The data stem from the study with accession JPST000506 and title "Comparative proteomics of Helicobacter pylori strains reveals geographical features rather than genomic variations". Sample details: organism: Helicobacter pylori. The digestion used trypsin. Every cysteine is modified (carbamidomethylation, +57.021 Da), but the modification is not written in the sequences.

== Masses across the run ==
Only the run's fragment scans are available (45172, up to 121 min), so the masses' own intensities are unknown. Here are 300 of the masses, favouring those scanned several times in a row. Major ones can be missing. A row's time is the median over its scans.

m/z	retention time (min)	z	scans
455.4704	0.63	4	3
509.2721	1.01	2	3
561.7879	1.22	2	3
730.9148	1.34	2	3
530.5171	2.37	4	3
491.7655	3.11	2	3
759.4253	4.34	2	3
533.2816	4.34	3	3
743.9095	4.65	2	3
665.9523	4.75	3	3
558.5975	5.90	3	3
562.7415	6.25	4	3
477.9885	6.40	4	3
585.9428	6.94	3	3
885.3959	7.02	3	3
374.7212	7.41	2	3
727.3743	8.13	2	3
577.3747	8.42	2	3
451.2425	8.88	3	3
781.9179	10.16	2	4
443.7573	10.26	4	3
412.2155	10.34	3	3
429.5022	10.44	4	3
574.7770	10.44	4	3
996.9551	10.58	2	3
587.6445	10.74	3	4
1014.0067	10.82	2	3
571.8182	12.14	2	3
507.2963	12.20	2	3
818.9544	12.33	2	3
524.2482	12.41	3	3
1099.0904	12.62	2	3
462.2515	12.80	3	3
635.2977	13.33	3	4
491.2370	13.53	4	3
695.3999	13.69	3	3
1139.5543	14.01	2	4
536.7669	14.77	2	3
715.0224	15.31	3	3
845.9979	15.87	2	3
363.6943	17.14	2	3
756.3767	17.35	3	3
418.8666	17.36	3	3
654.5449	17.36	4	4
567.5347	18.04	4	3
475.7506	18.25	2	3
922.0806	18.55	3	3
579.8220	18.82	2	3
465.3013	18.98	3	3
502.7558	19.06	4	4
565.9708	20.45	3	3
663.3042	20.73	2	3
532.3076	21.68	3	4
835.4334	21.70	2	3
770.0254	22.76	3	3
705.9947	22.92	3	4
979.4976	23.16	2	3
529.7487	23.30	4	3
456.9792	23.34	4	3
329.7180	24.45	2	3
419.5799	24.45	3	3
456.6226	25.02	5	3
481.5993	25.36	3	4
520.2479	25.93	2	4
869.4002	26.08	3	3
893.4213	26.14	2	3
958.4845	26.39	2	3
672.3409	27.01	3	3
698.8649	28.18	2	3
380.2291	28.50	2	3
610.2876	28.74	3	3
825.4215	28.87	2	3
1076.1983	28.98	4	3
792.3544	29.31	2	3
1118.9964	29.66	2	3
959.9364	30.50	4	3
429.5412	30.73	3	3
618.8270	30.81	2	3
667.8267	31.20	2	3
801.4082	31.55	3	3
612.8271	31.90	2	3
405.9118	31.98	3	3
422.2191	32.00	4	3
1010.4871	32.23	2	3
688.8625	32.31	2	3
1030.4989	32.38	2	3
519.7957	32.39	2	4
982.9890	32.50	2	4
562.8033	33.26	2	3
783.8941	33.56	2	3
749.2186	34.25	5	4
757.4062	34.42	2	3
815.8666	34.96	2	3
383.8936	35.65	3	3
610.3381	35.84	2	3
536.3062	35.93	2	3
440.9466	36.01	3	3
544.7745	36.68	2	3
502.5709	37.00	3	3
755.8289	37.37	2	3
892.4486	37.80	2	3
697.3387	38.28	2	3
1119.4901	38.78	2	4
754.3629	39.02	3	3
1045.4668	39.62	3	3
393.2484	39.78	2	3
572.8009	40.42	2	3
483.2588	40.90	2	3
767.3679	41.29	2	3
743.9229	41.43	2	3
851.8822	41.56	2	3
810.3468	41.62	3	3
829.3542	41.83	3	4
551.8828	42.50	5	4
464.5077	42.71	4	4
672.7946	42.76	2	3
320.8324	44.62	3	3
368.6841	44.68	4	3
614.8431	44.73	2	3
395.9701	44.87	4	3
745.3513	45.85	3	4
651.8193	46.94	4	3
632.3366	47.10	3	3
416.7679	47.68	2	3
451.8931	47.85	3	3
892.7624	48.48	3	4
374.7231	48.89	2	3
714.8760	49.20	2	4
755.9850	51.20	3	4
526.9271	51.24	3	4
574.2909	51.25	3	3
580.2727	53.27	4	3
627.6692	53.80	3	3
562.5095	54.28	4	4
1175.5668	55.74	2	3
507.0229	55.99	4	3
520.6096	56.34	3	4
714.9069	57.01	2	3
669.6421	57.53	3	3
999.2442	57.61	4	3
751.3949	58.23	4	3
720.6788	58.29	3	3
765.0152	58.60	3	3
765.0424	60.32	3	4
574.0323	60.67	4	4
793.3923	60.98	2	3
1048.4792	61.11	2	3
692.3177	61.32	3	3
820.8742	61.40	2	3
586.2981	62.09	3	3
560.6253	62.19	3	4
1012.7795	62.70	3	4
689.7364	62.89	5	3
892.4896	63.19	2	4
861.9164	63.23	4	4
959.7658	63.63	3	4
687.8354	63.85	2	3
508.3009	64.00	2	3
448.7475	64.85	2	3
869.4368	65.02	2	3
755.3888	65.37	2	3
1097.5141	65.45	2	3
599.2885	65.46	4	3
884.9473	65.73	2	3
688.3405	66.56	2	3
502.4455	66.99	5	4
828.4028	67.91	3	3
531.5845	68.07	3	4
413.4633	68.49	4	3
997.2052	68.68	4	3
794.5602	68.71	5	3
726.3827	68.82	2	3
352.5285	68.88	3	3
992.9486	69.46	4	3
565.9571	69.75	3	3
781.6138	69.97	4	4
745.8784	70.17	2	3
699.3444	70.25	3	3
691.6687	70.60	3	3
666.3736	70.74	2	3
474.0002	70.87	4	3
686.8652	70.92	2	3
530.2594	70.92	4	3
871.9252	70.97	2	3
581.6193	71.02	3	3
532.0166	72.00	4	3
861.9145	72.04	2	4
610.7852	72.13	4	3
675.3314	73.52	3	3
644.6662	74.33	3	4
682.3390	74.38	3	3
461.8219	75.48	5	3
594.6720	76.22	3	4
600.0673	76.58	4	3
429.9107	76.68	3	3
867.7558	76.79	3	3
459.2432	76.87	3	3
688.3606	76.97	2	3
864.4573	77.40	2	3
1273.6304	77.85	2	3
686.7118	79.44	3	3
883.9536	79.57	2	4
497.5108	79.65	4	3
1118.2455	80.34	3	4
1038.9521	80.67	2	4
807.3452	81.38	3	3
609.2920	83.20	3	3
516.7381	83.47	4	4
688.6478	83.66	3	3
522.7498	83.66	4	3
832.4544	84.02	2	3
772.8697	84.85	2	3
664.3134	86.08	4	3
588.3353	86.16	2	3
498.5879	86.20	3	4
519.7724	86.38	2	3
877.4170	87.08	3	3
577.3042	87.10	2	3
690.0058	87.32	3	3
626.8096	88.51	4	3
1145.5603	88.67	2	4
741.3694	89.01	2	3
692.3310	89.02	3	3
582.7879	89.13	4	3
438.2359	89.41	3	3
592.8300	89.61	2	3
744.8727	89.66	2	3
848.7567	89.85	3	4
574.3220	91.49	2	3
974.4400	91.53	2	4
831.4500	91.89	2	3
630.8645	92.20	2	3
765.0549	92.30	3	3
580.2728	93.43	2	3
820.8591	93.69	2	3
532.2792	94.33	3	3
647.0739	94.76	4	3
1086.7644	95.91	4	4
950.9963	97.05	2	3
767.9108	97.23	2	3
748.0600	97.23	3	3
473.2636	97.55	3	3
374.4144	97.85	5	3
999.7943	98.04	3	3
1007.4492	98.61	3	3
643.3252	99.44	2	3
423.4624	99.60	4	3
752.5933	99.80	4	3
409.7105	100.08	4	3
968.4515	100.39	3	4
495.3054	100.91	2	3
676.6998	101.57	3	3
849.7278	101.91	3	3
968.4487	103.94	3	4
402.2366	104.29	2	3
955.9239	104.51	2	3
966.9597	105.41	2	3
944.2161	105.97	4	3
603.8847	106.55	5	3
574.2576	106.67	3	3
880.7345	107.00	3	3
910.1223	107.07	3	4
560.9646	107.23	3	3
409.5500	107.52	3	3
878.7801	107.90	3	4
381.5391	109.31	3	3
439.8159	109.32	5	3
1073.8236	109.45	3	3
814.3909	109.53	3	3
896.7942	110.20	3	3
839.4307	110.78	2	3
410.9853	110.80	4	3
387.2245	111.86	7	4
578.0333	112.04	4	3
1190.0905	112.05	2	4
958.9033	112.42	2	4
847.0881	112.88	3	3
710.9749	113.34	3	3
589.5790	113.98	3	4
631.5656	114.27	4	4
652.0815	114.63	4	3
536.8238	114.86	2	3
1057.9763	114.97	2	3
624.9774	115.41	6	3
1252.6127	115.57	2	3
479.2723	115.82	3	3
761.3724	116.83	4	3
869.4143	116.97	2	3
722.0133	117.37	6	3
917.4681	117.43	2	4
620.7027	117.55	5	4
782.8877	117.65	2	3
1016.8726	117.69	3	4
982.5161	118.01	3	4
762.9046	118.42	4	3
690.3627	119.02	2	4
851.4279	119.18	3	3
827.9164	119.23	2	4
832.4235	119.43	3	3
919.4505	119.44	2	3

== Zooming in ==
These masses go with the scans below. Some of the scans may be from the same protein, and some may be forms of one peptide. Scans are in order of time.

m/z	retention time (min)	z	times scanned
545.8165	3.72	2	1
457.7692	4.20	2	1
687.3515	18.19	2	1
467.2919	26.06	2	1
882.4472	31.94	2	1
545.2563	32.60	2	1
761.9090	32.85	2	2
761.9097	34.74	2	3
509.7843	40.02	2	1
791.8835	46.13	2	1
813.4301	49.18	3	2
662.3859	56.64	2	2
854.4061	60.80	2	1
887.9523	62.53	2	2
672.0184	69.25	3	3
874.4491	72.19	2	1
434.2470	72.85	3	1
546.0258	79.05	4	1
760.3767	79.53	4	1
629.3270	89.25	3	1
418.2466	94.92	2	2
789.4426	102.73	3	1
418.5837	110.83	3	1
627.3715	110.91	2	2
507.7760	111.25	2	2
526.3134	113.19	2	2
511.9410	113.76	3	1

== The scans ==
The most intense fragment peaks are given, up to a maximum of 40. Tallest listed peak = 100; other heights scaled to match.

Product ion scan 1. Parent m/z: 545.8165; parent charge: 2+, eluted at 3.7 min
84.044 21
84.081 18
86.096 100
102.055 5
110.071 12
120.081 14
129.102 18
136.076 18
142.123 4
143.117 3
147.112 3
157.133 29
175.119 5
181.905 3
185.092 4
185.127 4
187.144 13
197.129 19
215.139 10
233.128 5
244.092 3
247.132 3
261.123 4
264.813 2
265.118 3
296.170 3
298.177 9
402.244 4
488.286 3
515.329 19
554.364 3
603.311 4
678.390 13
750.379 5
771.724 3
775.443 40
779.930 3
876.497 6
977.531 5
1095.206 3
Ions assigned: 175.119 = y1+ | 402.244 = y3+ | 515.329 = y4+ | 678.390 = y5+ | 775.443 = y6+ | 876.497 = y7+ | 977.531 = y8+ | 215.139 = b2+ | 197.129 = b2-H2O+ | 298.177 = b3-H2O+ | 187.144 = a2+ | 233.128 = int. PY-CO | 261.123 = int. PY | 84.044 = imm Q-NH3 | 86.096 = imm L/I | 136.076 = imm Y
Peptide call: LTTPYLVQR - high, 99%

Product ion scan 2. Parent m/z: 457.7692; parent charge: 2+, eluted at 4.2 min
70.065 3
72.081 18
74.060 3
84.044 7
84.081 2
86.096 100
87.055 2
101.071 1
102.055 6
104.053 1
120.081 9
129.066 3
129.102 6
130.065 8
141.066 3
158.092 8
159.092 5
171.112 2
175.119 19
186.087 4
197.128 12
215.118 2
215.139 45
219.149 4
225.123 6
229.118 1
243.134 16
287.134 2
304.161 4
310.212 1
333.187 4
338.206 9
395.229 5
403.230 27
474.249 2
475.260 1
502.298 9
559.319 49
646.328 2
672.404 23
Ions assigned: 175.119 = y1+ | 304.161 = y2+ | 403.230 = y3+ | 502.298 = y4+ | 559.319 = y5+ | 672.404 = y6+ | 243.134 = b2+ | 158.092 = y1-NH3+ | 287.134 = y2-NH3+ | 225.123 = b2-H2O+ | 338.206 = b3-H2O+ | 395.229 = b4-H2O+ | 102.055 = a1+ | 215.139 = a2+ | 171.112 = int. LG | 229.118 = int. VE | 72.081 = imm V | 84.044 = imm E-H2O | 86.096 = imm L/I
Peptide call: ELLGVVER - high, 99%

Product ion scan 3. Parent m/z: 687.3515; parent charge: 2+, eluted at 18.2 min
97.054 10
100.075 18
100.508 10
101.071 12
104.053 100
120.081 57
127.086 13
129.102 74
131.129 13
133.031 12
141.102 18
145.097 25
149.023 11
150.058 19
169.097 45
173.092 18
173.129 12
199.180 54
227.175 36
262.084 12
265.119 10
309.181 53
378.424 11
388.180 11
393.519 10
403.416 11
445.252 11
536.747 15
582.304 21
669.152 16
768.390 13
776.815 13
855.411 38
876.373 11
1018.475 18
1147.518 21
Ions assigned: 445.252 = y4+ | 582.304 = y5+ | 768.390 = y6+ | 855.411 = y7+ | 1018.475 = y8+ | 1147.518 = y9+ | 227.175 = b2+ | 199.180 = a2+
Peptide call: LLEYSWHGNVR - high, 99%

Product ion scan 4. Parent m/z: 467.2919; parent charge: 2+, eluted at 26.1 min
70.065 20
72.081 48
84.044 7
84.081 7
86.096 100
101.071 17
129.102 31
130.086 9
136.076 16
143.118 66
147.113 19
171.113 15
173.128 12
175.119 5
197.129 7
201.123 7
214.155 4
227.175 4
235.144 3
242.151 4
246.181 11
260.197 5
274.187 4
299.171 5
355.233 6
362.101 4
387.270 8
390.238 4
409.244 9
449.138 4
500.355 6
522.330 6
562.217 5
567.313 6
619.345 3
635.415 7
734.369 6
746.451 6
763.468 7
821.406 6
Ions assigned: 147.113 = y1+ | 246.181 = y2+ | 409.244 = y3+ | 522.330 = y4+ | 635.415 = y5+ | 763.468 = y6+ | 171.113 = b2+ | 299.171 = b3+ | 129.102 = y1-H2O+ | 130.086 = y1-NH3+ | 746.451 = y6-NH3+ | 143.118 = a2+ | 214.155 = int. QL-CO | 227.175 = int. LL | 242.151 = int. QL | 355.233 = int. QLL | 390.238 = int. LLY | 72.081 = imm V | 84.044 = imm Q-NH3 | 84.081 = imm K-NH3 | 86.096 = imm L/I | 101.071 = imm Q | 136.076 = imm Y
Peptide call: AVQLLYVK - high, 99%

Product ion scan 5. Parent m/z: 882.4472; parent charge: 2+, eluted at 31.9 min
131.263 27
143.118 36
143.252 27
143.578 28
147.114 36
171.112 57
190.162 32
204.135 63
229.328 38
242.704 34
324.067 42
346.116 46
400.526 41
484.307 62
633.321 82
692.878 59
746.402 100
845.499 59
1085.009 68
Ions assigned: 147.114 = y1+ | 204.135 = y2+ | 633.321 = y7+ | 746.402 = y8+ | 171.112 = b2+ | 143.118 = a2+
Peptide call: VASTDANVM[+15.9949]LLGESGVGK - fairly high, 90%

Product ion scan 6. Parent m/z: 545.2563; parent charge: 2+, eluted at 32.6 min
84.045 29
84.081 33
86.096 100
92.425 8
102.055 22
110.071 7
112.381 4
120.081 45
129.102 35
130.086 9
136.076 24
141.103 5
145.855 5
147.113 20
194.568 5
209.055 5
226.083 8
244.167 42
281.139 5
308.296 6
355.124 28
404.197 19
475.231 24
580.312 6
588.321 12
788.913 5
Ions assigned: 147.113 = y1+ | 244.167 = y2+ | 404.197 = y3+ | 475.231 = y4+ | 588.321 = y5+ | 226.083 = b2+ | 355.124 = b3+ | 129.102 = y1-H2O+ | 130.086 = y1-NH3+ | 209.055 = b2-NH3+ | 84.045 = a1+ | 84.081 = imm K-NH3 | 86.096 = imm L/I | 102.055 = imm E | 120.081 = imm F
Peptide call: [-17.0265]-QNEFLACPK - high, 99%

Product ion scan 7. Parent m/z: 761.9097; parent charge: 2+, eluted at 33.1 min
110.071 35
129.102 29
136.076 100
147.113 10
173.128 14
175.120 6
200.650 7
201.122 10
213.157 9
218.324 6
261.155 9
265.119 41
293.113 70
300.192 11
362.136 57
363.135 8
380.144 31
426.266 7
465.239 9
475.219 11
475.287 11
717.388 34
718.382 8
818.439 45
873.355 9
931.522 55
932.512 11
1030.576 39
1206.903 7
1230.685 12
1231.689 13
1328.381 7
Ions assigned: 147.113 = y1+ | 261.155 = y2+ | 475.287 = y4+ | 717.388 = y7+ | 818.439 = y8+ | 931.522 = y9+ | 1030.576 = y10+ | 1230.685 = y12+ | 293.113 = b2+ | 380.144 = b3+ | 129.102 = y1-H2O+ | 362.136 = b3-H2O+ | 475.219 = b4-H2O+ | 265.119 = a2+ | 173.128 = int. SI-CO | 201.122 = int. SI | 213.157 = int. IV | 300.192 = int. SIV | 136.076 = imm Y | 1231.689 = y12+ M+1
Peptide call: YESIVITGNATLNK - high, 99%

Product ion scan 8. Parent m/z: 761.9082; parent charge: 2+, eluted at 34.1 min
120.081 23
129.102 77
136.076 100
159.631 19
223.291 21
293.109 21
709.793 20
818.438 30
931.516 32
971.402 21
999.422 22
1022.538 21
Same precursor as scan 7. Recurring here: scan 7's b2+, y8+ and y9+.
Ions assigned: 818.438 = y8+ | 931.516 = y9+ | 293.109 = b2+ | 129.102 = y1-H2O+ | 136.076 = imm Y
Peptide call: YESIVITGNATLNK - low, 60%

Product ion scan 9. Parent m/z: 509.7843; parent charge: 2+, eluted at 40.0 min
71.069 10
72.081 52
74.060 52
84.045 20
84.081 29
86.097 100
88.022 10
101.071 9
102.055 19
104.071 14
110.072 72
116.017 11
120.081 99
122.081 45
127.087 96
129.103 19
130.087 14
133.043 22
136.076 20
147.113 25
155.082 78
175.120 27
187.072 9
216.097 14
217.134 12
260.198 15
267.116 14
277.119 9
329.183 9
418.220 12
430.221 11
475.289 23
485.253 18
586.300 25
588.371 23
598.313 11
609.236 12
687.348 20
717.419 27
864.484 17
Ions assigned: 147.113 = y1+ | 260.198 = y2+ | 475.289 = y4+ | 588.371 = y5+ | 717.419 = y6+ | 864.484 = y7+ | 155.082 = b2+ | 129.103 = y1-H2O+ | 130.087 = y1-NH3+ | 127.087 = a2+ | 216.097 = int. SQ | 277.119 = int. FE | 329.183 = int. ISQ | 84.045 = imm E-H2O | 84.081 = imm K-NH3 | 86.097 = imm L/I | 101.071 = imm Q | 102.055 = imm E | 120.081 = imm F
Peptide call: GPFEISQIK - high, 99%

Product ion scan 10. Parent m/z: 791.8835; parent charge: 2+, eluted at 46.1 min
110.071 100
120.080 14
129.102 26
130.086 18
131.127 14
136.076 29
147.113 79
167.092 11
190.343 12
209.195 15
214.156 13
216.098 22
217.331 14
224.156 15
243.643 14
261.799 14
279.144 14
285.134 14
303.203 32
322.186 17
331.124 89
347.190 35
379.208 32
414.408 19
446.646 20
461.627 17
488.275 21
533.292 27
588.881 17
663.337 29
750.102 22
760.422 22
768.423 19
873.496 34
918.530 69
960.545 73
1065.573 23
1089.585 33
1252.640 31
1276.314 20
Ions assigned: 147.113 = y1+ | 347.190 = y3+ | 533.292 = y5+ | 760.422 = y7+ | 873.496 = y8+ | 129.102 = y1-H2O+ | 130.086 = y1-NH3+ | 136.076 = imm Y
Peptide call: TSDYENLNLSVAEK - fairly high, 85%

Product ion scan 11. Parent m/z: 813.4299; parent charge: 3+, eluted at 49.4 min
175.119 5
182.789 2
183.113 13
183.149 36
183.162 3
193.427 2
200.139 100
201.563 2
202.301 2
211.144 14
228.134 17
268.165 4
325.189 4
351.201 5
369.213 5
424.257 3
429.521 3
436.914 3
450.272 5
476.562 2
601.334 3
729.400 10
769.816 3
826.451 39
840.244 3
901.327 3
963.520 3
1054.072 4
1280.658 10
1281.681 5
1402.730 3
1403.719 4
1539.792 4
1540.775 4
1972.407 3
Ions assigned: -
Peptide call: not identified

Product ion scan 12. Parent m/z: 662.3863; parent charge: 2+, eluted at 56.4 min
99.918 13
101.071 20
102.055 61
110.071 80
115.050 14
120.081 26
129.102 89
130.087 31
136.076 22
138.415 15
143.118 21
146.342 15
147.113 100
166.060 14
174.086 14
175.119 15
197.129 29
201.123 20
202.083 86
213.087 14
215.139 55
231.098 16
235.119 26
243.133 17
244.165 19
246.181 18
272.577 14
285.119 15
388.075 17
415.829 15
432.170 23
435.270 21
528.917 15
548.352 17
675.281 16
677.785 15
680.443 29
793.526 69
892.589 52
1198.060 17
Ions assigned: 147.113 = y1+ | 246.181 = y2+ | 680.443 = y6+ | 793.526 = y7+ | 892.589 = y8+ | 202.083 = b2+ | 432.170 = b4+ | 129.102 = y1-H2O+ | 130.087 = y1-NH3+ | 285.119 = b3-H2O+ | 174.086 = a2+ | 213.087 = int. TE-H2O | 231.098 = int. TE | 435.270 = int. LAHL | 102.055 = imm E | 110.071 = imm H
Peptide call: SNTEVLAHLIVK - high, 99%

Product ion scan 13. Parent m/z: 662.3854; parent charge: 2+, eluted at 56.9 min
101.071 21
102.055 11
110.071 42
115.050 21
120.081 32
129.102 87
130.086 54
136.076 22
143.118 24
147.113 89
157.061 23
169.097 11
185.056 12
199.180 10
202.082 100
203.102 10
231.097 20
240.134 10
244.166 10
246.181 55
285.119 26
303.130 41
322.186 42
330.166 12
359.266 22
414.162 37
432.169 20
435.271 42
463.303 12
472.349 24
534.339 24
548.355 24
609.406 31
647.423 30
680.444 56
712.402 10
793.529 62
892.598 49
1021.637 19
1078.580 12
The same precursor as scan 12. Recurring here: that scan's b2+, b4+, y1+, y2+, y6+, y7+ and y8+.
Ions assigned: 147.113 = y1+ | 246.181 = y2+ | 359.266 = y3+ | 472.349 = y4+ | 609.406 = y5+ | 680.444 = y6+ | 793.529 = y7+ | 892.598 = y8+ | 1021.637 = y9+ | 202.082 = b2+ | 303.130 = b3+ | 432.169 = b4+ | 1078.580 = b10+ | 129.102 = y1-H2O+ | 130.086 = y1-NH3+ | 185.056 = b2-NH3+ | 285.119 = b3-H2O+ | 414.162 = b4-H2O+ | 203.102 = int. TE-CO | 231.097 = int. TE | 322.186 = int. LAH | 330.166 = int. TEV | 435.271 = int. LAHL | 463.303 = int. HLIV | 102.055 = imm E | 110.071 = imm H
Peptide call: SNTEVLAHLIVK - high, 99%

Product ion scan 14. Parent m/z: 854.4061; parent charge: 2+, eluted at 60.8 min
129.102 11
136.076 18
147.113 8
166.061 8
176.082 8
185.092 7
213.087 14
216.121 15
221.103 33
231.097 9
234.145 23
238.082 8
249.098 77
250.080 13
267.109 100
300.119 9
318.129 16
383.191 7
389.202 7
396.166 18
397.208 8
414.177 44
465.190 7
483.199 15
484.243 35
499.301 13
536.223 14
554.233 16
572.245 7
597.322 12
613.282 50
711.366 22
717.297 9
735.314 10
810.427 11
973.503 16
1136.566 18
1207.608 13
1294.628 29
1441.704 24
Ions assigned: 147.113 = y1+ | 234.145 = y2+ | 397.208 = y3+ | 484.243 = y4+ | 597.322 = y5+ | 711.366 = y6+ | 810.427 = y7+ | 973.503 = y8+ | 1136.566 = y9+ | 1207.608 = y10+ | 1294.628 = y11+ | 1441.704 = y12+ | 267.109 = b2+ | 414.177 = b3+ | 572.245 = b5+ | 735.314 = b6+ | 129.102 = y1-H2O+ | 249.098 = b2-H2O+ | 396.166 = b3-H2O+ | 483.199 = b4-H2O+ | 554.233 = b5-H2O+ | 717.297 = b6-H2O+ | 136.076 = imm Y
Peptide call: EHFSAYYVNISYSK - high, 99%

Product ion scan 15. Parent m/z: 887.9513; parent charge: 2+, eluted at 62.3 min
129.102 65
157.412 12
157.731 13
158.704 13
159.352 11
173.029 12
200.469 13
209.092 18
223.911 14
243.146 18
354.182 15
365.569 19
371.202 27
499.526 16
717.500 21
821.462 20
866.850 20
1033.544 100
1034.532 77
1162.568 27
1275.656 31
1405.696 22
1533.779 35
Ions assigned: 821.462 = y7+ | 1033.544 = y9+ | 1162.568 = y10+ | 1275.656 = y11+ | 243.146 = b2+ | 371.202 = b3+ | 354.182 = b3-NH3+
Peptide call: NKQEIEPDIFIESGR - fairly high, 90%

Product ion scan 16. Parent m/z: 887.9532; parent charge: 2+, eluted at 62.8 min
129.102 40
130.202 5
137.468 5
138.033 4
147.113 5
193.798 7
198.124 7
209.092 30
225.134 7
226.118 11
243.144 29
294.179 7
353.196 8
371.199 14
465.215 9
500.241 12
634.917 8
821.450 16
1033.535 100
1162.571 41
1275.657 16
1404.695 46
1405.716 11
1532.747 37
The same precursor as scan 15. Shared peaks include scan 15's b2+, b3+, y7+, y9+, y10+ and y11+.
Ions assigned: 821.450 = y7+ | 1033.535 = y9+ | 1162.571 = y10+ | 1275.657 = y11+ | 1404.695 = y12+ | 1532.747 = y13+ | 243.144 = b2+ | 371.199 = b3+ | 500.241 = b4+ | 225.134 = b2-H2O+ | 226.118 = b2-NH3+ | 353.196 = b3-H2O+
Peptide call: NKQEIEPDIFIESGR - fairly high, 90%

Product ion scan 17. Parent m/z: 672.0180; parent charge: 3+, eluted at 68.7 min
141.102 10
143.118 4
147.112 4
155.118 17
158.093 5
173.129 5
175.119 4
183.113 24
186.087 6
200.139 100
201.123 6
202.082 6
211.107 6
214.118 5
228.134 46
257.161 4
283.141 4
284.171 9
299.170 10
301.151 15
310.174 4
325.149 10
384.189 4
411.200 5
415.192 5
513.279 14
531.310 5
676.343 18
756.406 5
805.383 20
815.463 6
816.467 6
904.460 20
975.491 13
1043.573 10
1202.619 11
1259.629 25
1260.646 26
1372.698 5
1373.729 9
Ions assigned: 147.112 = y1+ | 284.171 = y2+ | 513.279 = y4+ | 676.343 = y5+ | 805.383 = y6+ | 904.460 = y7+ | 975.491 = y8+ | 1202.619 = y11+ | 1259.629 = y12+ | 228.134 = b2+ | 211.107 = b2-NH3+ | 325.149 = b3-NH3+ | 411.200 = b4-H2O+ | 200.139 = a2+ | 202.082 = int. NS | 214.118 = int. VN | 283.141 = int. NSV-H2O | 299.170 = int. GGLA | 301.151 = int. NSV | 415.192 = int. NSVN
Peptide call: NLNSVNIGGGLAVEYTQHK - high, 99%

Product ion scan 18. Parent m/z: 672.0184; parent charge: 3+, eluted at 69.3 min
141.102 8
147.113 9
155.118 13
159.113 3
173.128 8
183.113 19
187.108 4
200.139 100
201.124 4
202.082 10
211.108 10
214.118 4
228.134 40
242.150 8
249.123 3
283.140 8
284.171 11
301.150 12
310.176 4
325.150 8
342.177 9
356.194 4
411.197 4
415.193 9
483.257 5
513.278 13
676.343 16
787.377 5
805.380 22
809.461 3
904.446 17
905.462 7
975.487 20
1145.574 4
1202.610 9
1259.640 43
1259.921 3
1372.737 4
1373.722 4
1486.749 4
Same precursor as scan 17. Recurring here: that scan's y2+, y4+, y5+, y6+, y7+, y8+, y11+ and y12+.
Ions assigned: 147.113 = y1+ | 284.171 = y2+ | 513.278 = y4+ | 676.343 = y5+ | 805.380 = y6+ | 904.446 = y7+ | 975.487 = y8+ | 1145.574 = y10+ | 1202.610 = y11+ | 1259.640 = y12+ | 1372.737 = y13+ | 1486.749 = y14+ | 228.134 = b2+ | 342.177 = b3+ | 787.377 = y6-H2O+ | 211.108 = b2-NH3+ | 325.150 = b3-NH3+ | 411.197 = b4-H2O+ | 200.139 = a2+ | 159.113 = int. SV-CO | 187.108 = int. SV | 202.082 = int. NS | 214.118 = int. VN | 242.150 = int. GLA | 283.140 = int. NSV-H2O | 301.150 = int. NSV | 415.193 = int. NSVN
Peptide call: NLNSVNIGGGLAVEYTQHK - high, 99%

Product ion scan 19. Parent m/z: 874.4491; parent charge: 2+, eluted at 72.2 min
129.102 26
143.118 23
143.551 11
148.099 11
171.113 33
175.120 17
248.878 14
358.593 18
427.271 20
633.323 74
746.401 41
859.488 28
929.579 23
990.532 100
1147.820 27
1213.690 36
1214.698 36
Relative to scan 5, the neutral mass is about 16.00 Da lighter. Shared peaks include that scan's b2+, y7+ and y8+.
Ions assigned: 633.323 = y7+ | 746.401 = y8+ | 859.488 = y9+ | 990.532 = y10+ | 171.113 = b2+ | 129.102 = y1-H2O+ | 143.118 = a2+
Peptide call: VASTDANVMLLGESGVGK - fairly high, 90%

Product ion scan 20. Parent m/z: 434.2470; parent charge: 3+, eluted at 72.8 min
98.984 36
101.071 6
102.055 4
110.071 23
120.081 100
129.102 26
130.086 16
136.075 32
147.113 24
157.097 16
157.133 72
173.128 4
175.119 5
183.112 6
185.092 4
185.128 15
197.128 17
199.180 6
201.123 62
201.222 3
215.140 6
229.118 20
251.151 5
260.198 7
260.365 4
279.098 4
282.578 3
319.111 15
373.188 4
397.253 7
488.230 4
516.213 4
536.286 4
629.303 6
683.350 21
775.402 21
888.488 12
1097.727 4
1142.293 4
Ions assigned: 147.113 = y1+ | 260.198 = y2+ | 397.253 = y3+ | 775.402 = y6+ | 888.488 = y7+ | 185.128 = b2+ | 129.102 = y1-H2O+ | 130.086 = y1-NH3+ | 157.133 = a2+ | 101.071 = imm Q | 110.071 = imm H | 136.075 = imm Y
Peptide call: ALDIISQYHLK - fairly high, 95%

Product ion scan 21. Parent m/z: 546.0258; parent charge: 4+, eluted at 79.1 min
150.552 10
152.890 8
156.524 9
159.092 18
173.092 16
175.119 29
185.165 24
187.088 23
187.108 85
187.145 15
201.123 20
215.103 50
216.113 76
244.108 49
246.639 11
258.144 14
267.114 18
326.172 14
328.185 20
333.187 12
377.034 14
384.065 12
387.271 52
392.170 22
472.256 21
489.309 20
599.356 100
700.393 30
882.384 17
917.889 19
Ions assigned: -
Peptide call: no confident match

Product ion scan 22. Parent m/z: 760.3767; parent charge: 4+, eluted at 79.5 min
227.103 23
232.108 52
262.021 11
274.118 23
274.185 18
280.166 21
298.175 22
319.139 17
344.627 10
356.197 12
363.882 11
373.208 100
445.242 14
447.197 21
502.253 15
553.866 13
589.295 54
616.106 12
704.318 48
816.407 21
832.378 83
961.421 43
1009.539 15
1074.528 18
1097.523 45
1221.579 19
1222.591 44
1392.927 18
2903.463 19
Ions assigned: -
Peptide call: no reliable match

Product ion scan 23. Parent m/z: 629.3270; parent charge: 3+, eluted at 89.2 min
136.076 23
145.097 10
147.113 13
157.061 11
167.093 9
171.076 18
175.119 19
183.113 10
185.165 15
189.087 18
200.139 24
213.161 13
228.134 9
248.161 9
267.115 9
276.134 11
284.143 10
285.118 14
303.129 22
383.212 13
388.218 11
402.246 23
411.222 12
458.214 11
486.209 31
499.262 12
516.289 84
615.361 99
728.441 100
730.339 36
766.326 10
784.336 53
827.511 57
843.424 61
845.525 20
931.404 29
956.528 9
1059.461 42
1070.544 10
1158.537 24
Ions assigned: -
Peptide call: unknown

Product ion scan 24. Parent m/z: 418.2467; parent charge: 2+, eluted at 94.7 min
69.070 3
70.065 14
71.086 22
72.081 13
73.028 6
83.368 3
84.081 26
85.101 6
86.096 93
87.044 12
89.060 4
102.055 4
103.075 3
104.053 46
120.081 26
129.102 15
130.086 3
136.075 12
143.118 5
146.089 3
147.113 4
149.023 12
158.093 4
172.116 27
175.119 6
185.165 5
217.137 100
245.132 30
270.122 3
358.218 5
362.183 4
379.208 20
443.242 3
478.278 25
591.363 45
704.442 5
Ions assigned: 175.119 = y1+ | 379.208 = y3+ | 478.278 = y4+ | 591.363 = y5+ | 704.442 = y6+ | 245.132 = b2+ | 358.218 = b3+ | 158.093 = y1-NH3+ | 362.183 = y3-NH3+ | 217.137 = a2+ | 72.081 = imm V | 86.096 = imm L/I | 104.053 = imm M | 120.081 = imm F
Peptide call: MLLVFGR - high, 98%

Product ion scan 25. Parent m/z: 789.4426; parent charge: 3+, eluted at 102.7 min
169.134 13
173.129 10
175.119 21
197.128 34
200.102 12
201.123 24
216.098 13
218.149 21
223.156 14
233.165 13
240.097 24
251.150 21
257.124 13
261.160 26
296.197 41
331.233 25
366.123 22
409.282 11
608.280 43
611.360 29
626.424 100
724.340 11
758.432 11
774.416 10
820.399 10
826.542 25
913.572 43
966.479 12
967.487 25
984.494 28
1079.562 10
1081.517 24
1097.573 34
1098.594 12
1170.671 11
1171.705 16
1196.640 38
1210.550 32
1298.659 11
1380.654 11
Ions assigned: -
Peptide call: unidentified

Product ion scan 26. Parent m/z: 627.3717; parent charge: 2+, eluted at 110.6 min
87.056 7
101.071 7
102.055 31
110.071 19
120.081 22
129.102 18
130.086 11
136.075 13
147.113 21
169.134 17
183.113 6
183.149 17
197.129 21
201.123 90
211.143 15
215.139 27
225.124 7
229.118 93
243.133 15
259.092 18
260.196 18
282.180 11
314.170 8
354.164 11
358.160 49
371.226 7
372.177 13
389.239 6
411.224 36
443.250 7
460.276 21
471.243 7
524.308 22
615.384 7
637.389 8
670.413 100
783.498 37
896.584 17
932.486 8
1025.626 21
Ions assigned: 147.113 = y1+ | 260.196 = y2+ | 389.239 = y3+ | 460.276 = y4+ | 670.413 = y6+ | 783.498 = y7+ | 896.584 = y8+ | 1025.626 = y9+ | 229.118 = b2+ | 358.160 = b3+ | 471.243 = b4+ | 129.102 = y1-H2O+ | 130.086 = y1-NH3+ | 371.226 = y3-H2O+ | 443.250 = y4-NH3+ | 201.123 = a2+ | 183.149 = int. LP-CO | 211.143 = int. LP | 215.139 = int. EI-CO | 225.124 = int. EI-H2O | 243.133 = int. EI | 259.092 = int. EE | 282.180 = int. PIA | 314.170 = int. IAE | 354.164 = int. EEI-H2O | 372.177 = int. EEI | 411.224 = int. PIAE | 524.308 = int. PIAEI | 102.055 = imm E
Peptide call: VEEILPIAEIK - high, 99%

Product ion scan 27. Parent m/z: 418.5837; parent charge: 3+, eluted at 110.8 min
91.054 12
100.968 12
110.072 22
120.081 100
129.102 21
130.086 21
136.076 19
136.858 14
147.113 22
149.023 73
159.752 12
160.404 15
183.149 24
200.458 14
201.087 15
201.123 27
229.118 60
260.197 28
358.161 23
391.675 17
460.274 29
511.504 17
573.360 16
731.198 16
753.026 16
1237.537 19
Same neutral mass as scan 26, in a different charge state and at about the same time. Recurring here: that scan's b2+, b3+, y1+, y2+ and y4+.
Ions assigned: 147.113 = y1+ | 260.197 = y2+ | 460.274 = y4+ | 573.360 = y5+ | 229.118 = b2+ | 358.161 = b3+ | 129.102 = y1-H2O+ | 130.086 = y1-NH3+ | 201.123 = a2+
Peptide call: VEEILPIAEIK - high, 99%

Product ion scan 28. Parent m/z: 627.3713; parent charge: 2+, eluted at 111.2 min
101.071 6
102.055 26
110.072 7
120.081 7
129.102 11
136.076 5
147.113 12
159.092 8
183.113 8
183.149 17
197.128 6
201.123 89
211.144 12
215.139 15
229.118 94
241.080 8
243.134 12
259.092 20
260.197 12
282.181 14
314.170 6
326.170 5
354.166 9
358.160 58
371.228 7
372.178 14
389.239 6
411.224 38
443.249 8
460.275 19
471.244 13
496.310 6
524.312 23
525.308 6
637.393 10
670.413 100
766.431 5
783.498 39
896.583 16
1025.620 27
Same precursor as scan 26. Recurring here: scan 26's y1+, y2+, y3+, y4+, y6+, y7+, y8+ and y9+.
Ions assigned: 147.113 = y1+ | 260.197 = y2+ | 389.239 = y3+ | 460.275 = y4+ | 670.413 = y6+ | 783.498 = y7+ | 896.583 = y8+ | 1025.620 = y9+ | 229.118 = b2+ | 358.160 = b3+ | 471.244 = b4+ | 129.102 = y1-H2O+ | 371.228 = y3-H2O+ | 443.249 = y4-NH3+ | 201.123 = a2+ | 183.149 = int. LP-CO | 211.144 = int. LP | 215.139 = int. EI-CO | 241.080 = int. EE-H2O | 243.134 = int. EI | 259.092 = int. EE | 282.181 = int. PIA | 314.170 = int. IAE | 354.166 = int. EEI-H2O | 372.178 = int. EEI | 411.224 = int. PIAE | 102.055 = imm E
Peptide call: VEEILPIAEIK - high, 99%

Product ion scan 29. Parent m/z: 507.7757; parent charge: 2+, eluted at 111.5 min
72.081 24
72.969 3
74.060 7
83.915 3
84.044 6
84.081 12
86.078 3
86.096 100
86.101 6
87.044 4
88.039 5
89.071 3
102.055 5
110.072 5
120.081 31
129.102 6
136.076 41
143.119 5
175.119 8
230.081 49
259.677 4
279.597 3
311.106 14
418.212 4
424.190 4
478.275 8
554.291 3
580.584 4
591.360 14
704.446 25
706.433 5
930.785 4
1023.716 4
Against scan 24, this peptide measures about 179.06 Da heavier. Recurring here: scan 24's y1+, y4+, y5+ and y6+. Moved by the same mass: scan 24's b2+ to 424.190 (b3+ here).
Ions assigned: 175.119 = y1+ | 478.275 = y4+ | 591.360 = y5+ | 704.446 = y6+ | 311.106 = b2+ | 424.190 = b3+ | 72.081 = imm V | 86.096 = imm L/I | 120.081 = imm F | 136.076 = imm Y
Peptide call: YM[+15.9949]LLVFGR - high, 99%

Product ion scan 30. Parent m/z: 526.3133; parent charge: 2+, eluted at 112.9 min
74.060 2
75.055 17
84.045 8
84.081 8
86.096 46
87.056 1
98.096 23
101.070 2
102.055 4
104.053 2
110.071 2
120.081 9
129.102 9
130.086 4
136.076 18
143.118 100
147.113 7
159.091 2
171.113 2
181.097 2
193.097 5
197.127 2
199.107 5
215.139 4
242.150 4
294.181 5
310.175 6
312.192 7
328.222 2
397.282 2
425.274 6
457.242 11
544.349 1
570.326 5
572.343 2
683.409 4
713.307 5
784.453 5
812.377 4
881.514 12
Ions assigned: -
Peptide call: none found

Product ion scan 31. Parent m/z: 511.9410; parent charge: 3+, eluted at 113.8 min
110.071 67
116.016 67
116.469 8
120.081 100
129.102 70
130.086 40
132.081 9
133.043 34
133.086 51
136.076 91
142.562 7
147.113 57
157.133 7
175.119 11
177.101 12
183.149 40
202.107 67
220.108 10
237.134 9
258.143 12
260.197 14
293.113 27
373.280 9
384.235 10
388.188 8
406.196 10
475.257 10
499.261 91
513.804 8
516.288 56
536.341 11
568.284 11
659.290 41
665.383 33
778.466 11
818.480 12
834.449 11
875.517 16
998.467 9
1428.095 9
Ions assigned: 147.113 = y1+ | 260.197 = y2+ | 373.280 = y3+ | 536.341 = y4+ | 665.383 = y5+ | 778.466 = y6+ | 875.517 = y7+ | 384.235 = b3+ | 499.261 = b4+ | 659.290 = b5+ | 998.467 = b8+ | 129.102 = y1-H2O+ | 130.086 = y1-NH3+ | 388.188 = int. IEY-H2O | 406.196 = int. IEY | 133.043 = imm C(cam) | 136.076 = imm Y
Peptide call: RLNDCPIEYLLK - high, 99%

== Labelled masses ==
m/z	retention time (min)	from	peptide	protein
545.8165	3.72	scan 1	LTTPYLVQR	Penicillin-binding protein 2 (A0AAW8XCY4)
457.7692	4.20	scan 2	ELLGVVER	flgR
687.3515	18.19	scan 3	LLEYSWHGNVR	flgR
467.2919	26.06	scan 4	AVQLLYVK	Arginine decarboxylase (A0A1Q9J8H4)
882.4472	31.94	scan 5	VASTDANVM[+15.9949]LLGESGVGK	flgR
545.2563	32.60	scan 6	[-17.0265]-QNEFLACPK	Arginine decarboxylase (A0A1Q9J8H4)
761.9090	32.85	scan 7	YESIVITGNATLNK	flgR
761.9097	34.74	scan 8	YESIVITGNATLNK (uncertain)	flgR, if the peptide is right
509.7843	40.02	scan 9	GPFEISQIK	cmoB
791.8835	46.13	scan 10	TSDYENLNLSVAEK	Penicillin-binding protein 2 (A0AAW8XCY4)
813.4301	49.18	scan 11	unlabelled	-
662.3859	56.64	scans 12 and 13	SNTEVLAHLIVK	Arginine decarboxylase (A0A1Q9J8H4)
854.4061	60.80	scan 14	EHFSAYYVNISYSK	Thioredoxin fold domain-containing protein (A0ABD7CDU5)
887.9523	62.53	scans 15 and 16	NKQEIEPDIFIESGR	Arginine decarboxylase (A0A1Q9J8H4)
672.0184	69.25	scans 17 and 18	NLNSVNIGGGLAVEYTQHK	Arginine decarboxylase (A0A1Q9J8H4)
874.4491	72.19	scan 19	VASTDANVMLLGESGVGK	flgR
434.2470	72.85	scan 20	ALDIISQYHLK	peptide chain release factor N(5)-glutamine methyltransferase (A0AAE7AT80)
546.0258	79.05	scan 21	unlabelled	-
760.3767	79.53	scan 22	unlabelled	-
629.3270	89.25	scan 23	unlabelled	-
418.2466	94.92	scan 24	MLLVFGR	Thioredoxin fold domain-containing protein (A0ABD7CDU5)
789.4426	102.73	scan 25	unlabelled	-
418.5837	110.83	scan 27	VEEILPIAEIK	flgR
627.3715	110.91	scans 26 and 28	VEEILPIAEIK	flgR
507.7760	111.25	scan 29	YM[+15.9949]LLVFGR	Thioredoxin fold domain-containing protein (A0ABD7CDU5)
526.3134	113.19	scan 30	unlabelled	-
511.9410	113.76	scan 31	RLNDCPIEYLLK	peptide chain release factor N(5)-glutamine methyltransferase (A0AAE7AT80)

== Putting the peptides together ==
- Scans 1 and 10: 2 peptides of Penicillin-binding protein 2 (RGC53_03850, A0AAW8XCY4). These scans cover residues 308-321 and 465-473 of its 615 residues.
- Scans 2, 3, 5, 7, 19, 26, 27 and 28: 5 peptides of Transcriptional regulatory protein FlgR (flgR, O25408). These scans cover residues 70-83, 153-170, 311-321 and 344-362 of its 381 residues. Scan 8 may belong here too.
- Scans 4, 6, 12, 13, 15, 16, 17 and 18: 5 peptides of Arginine decarboxylase (BIZ48_05400, A0A1Q9J8H4). These scans cover residues 175-183, 269-287, 313-327, 408-419 and 421-428 of its 615 residues.
- Scans 14, 24 and 29: 3 peptides of Thioredoxin fold domain-containing protein (HGK51_05095, A0ABD7CDU5). These scans cover residues 79-86 and 111-124 of its 223 residues.
- Scans 20 and 31: 2 peptides of peptide chain release factor N(5)-glutamine methyltransferase (HK440_05960, A0AAE7AT80). These scans cover residues 63-74 and 103-113 of its 276 residues.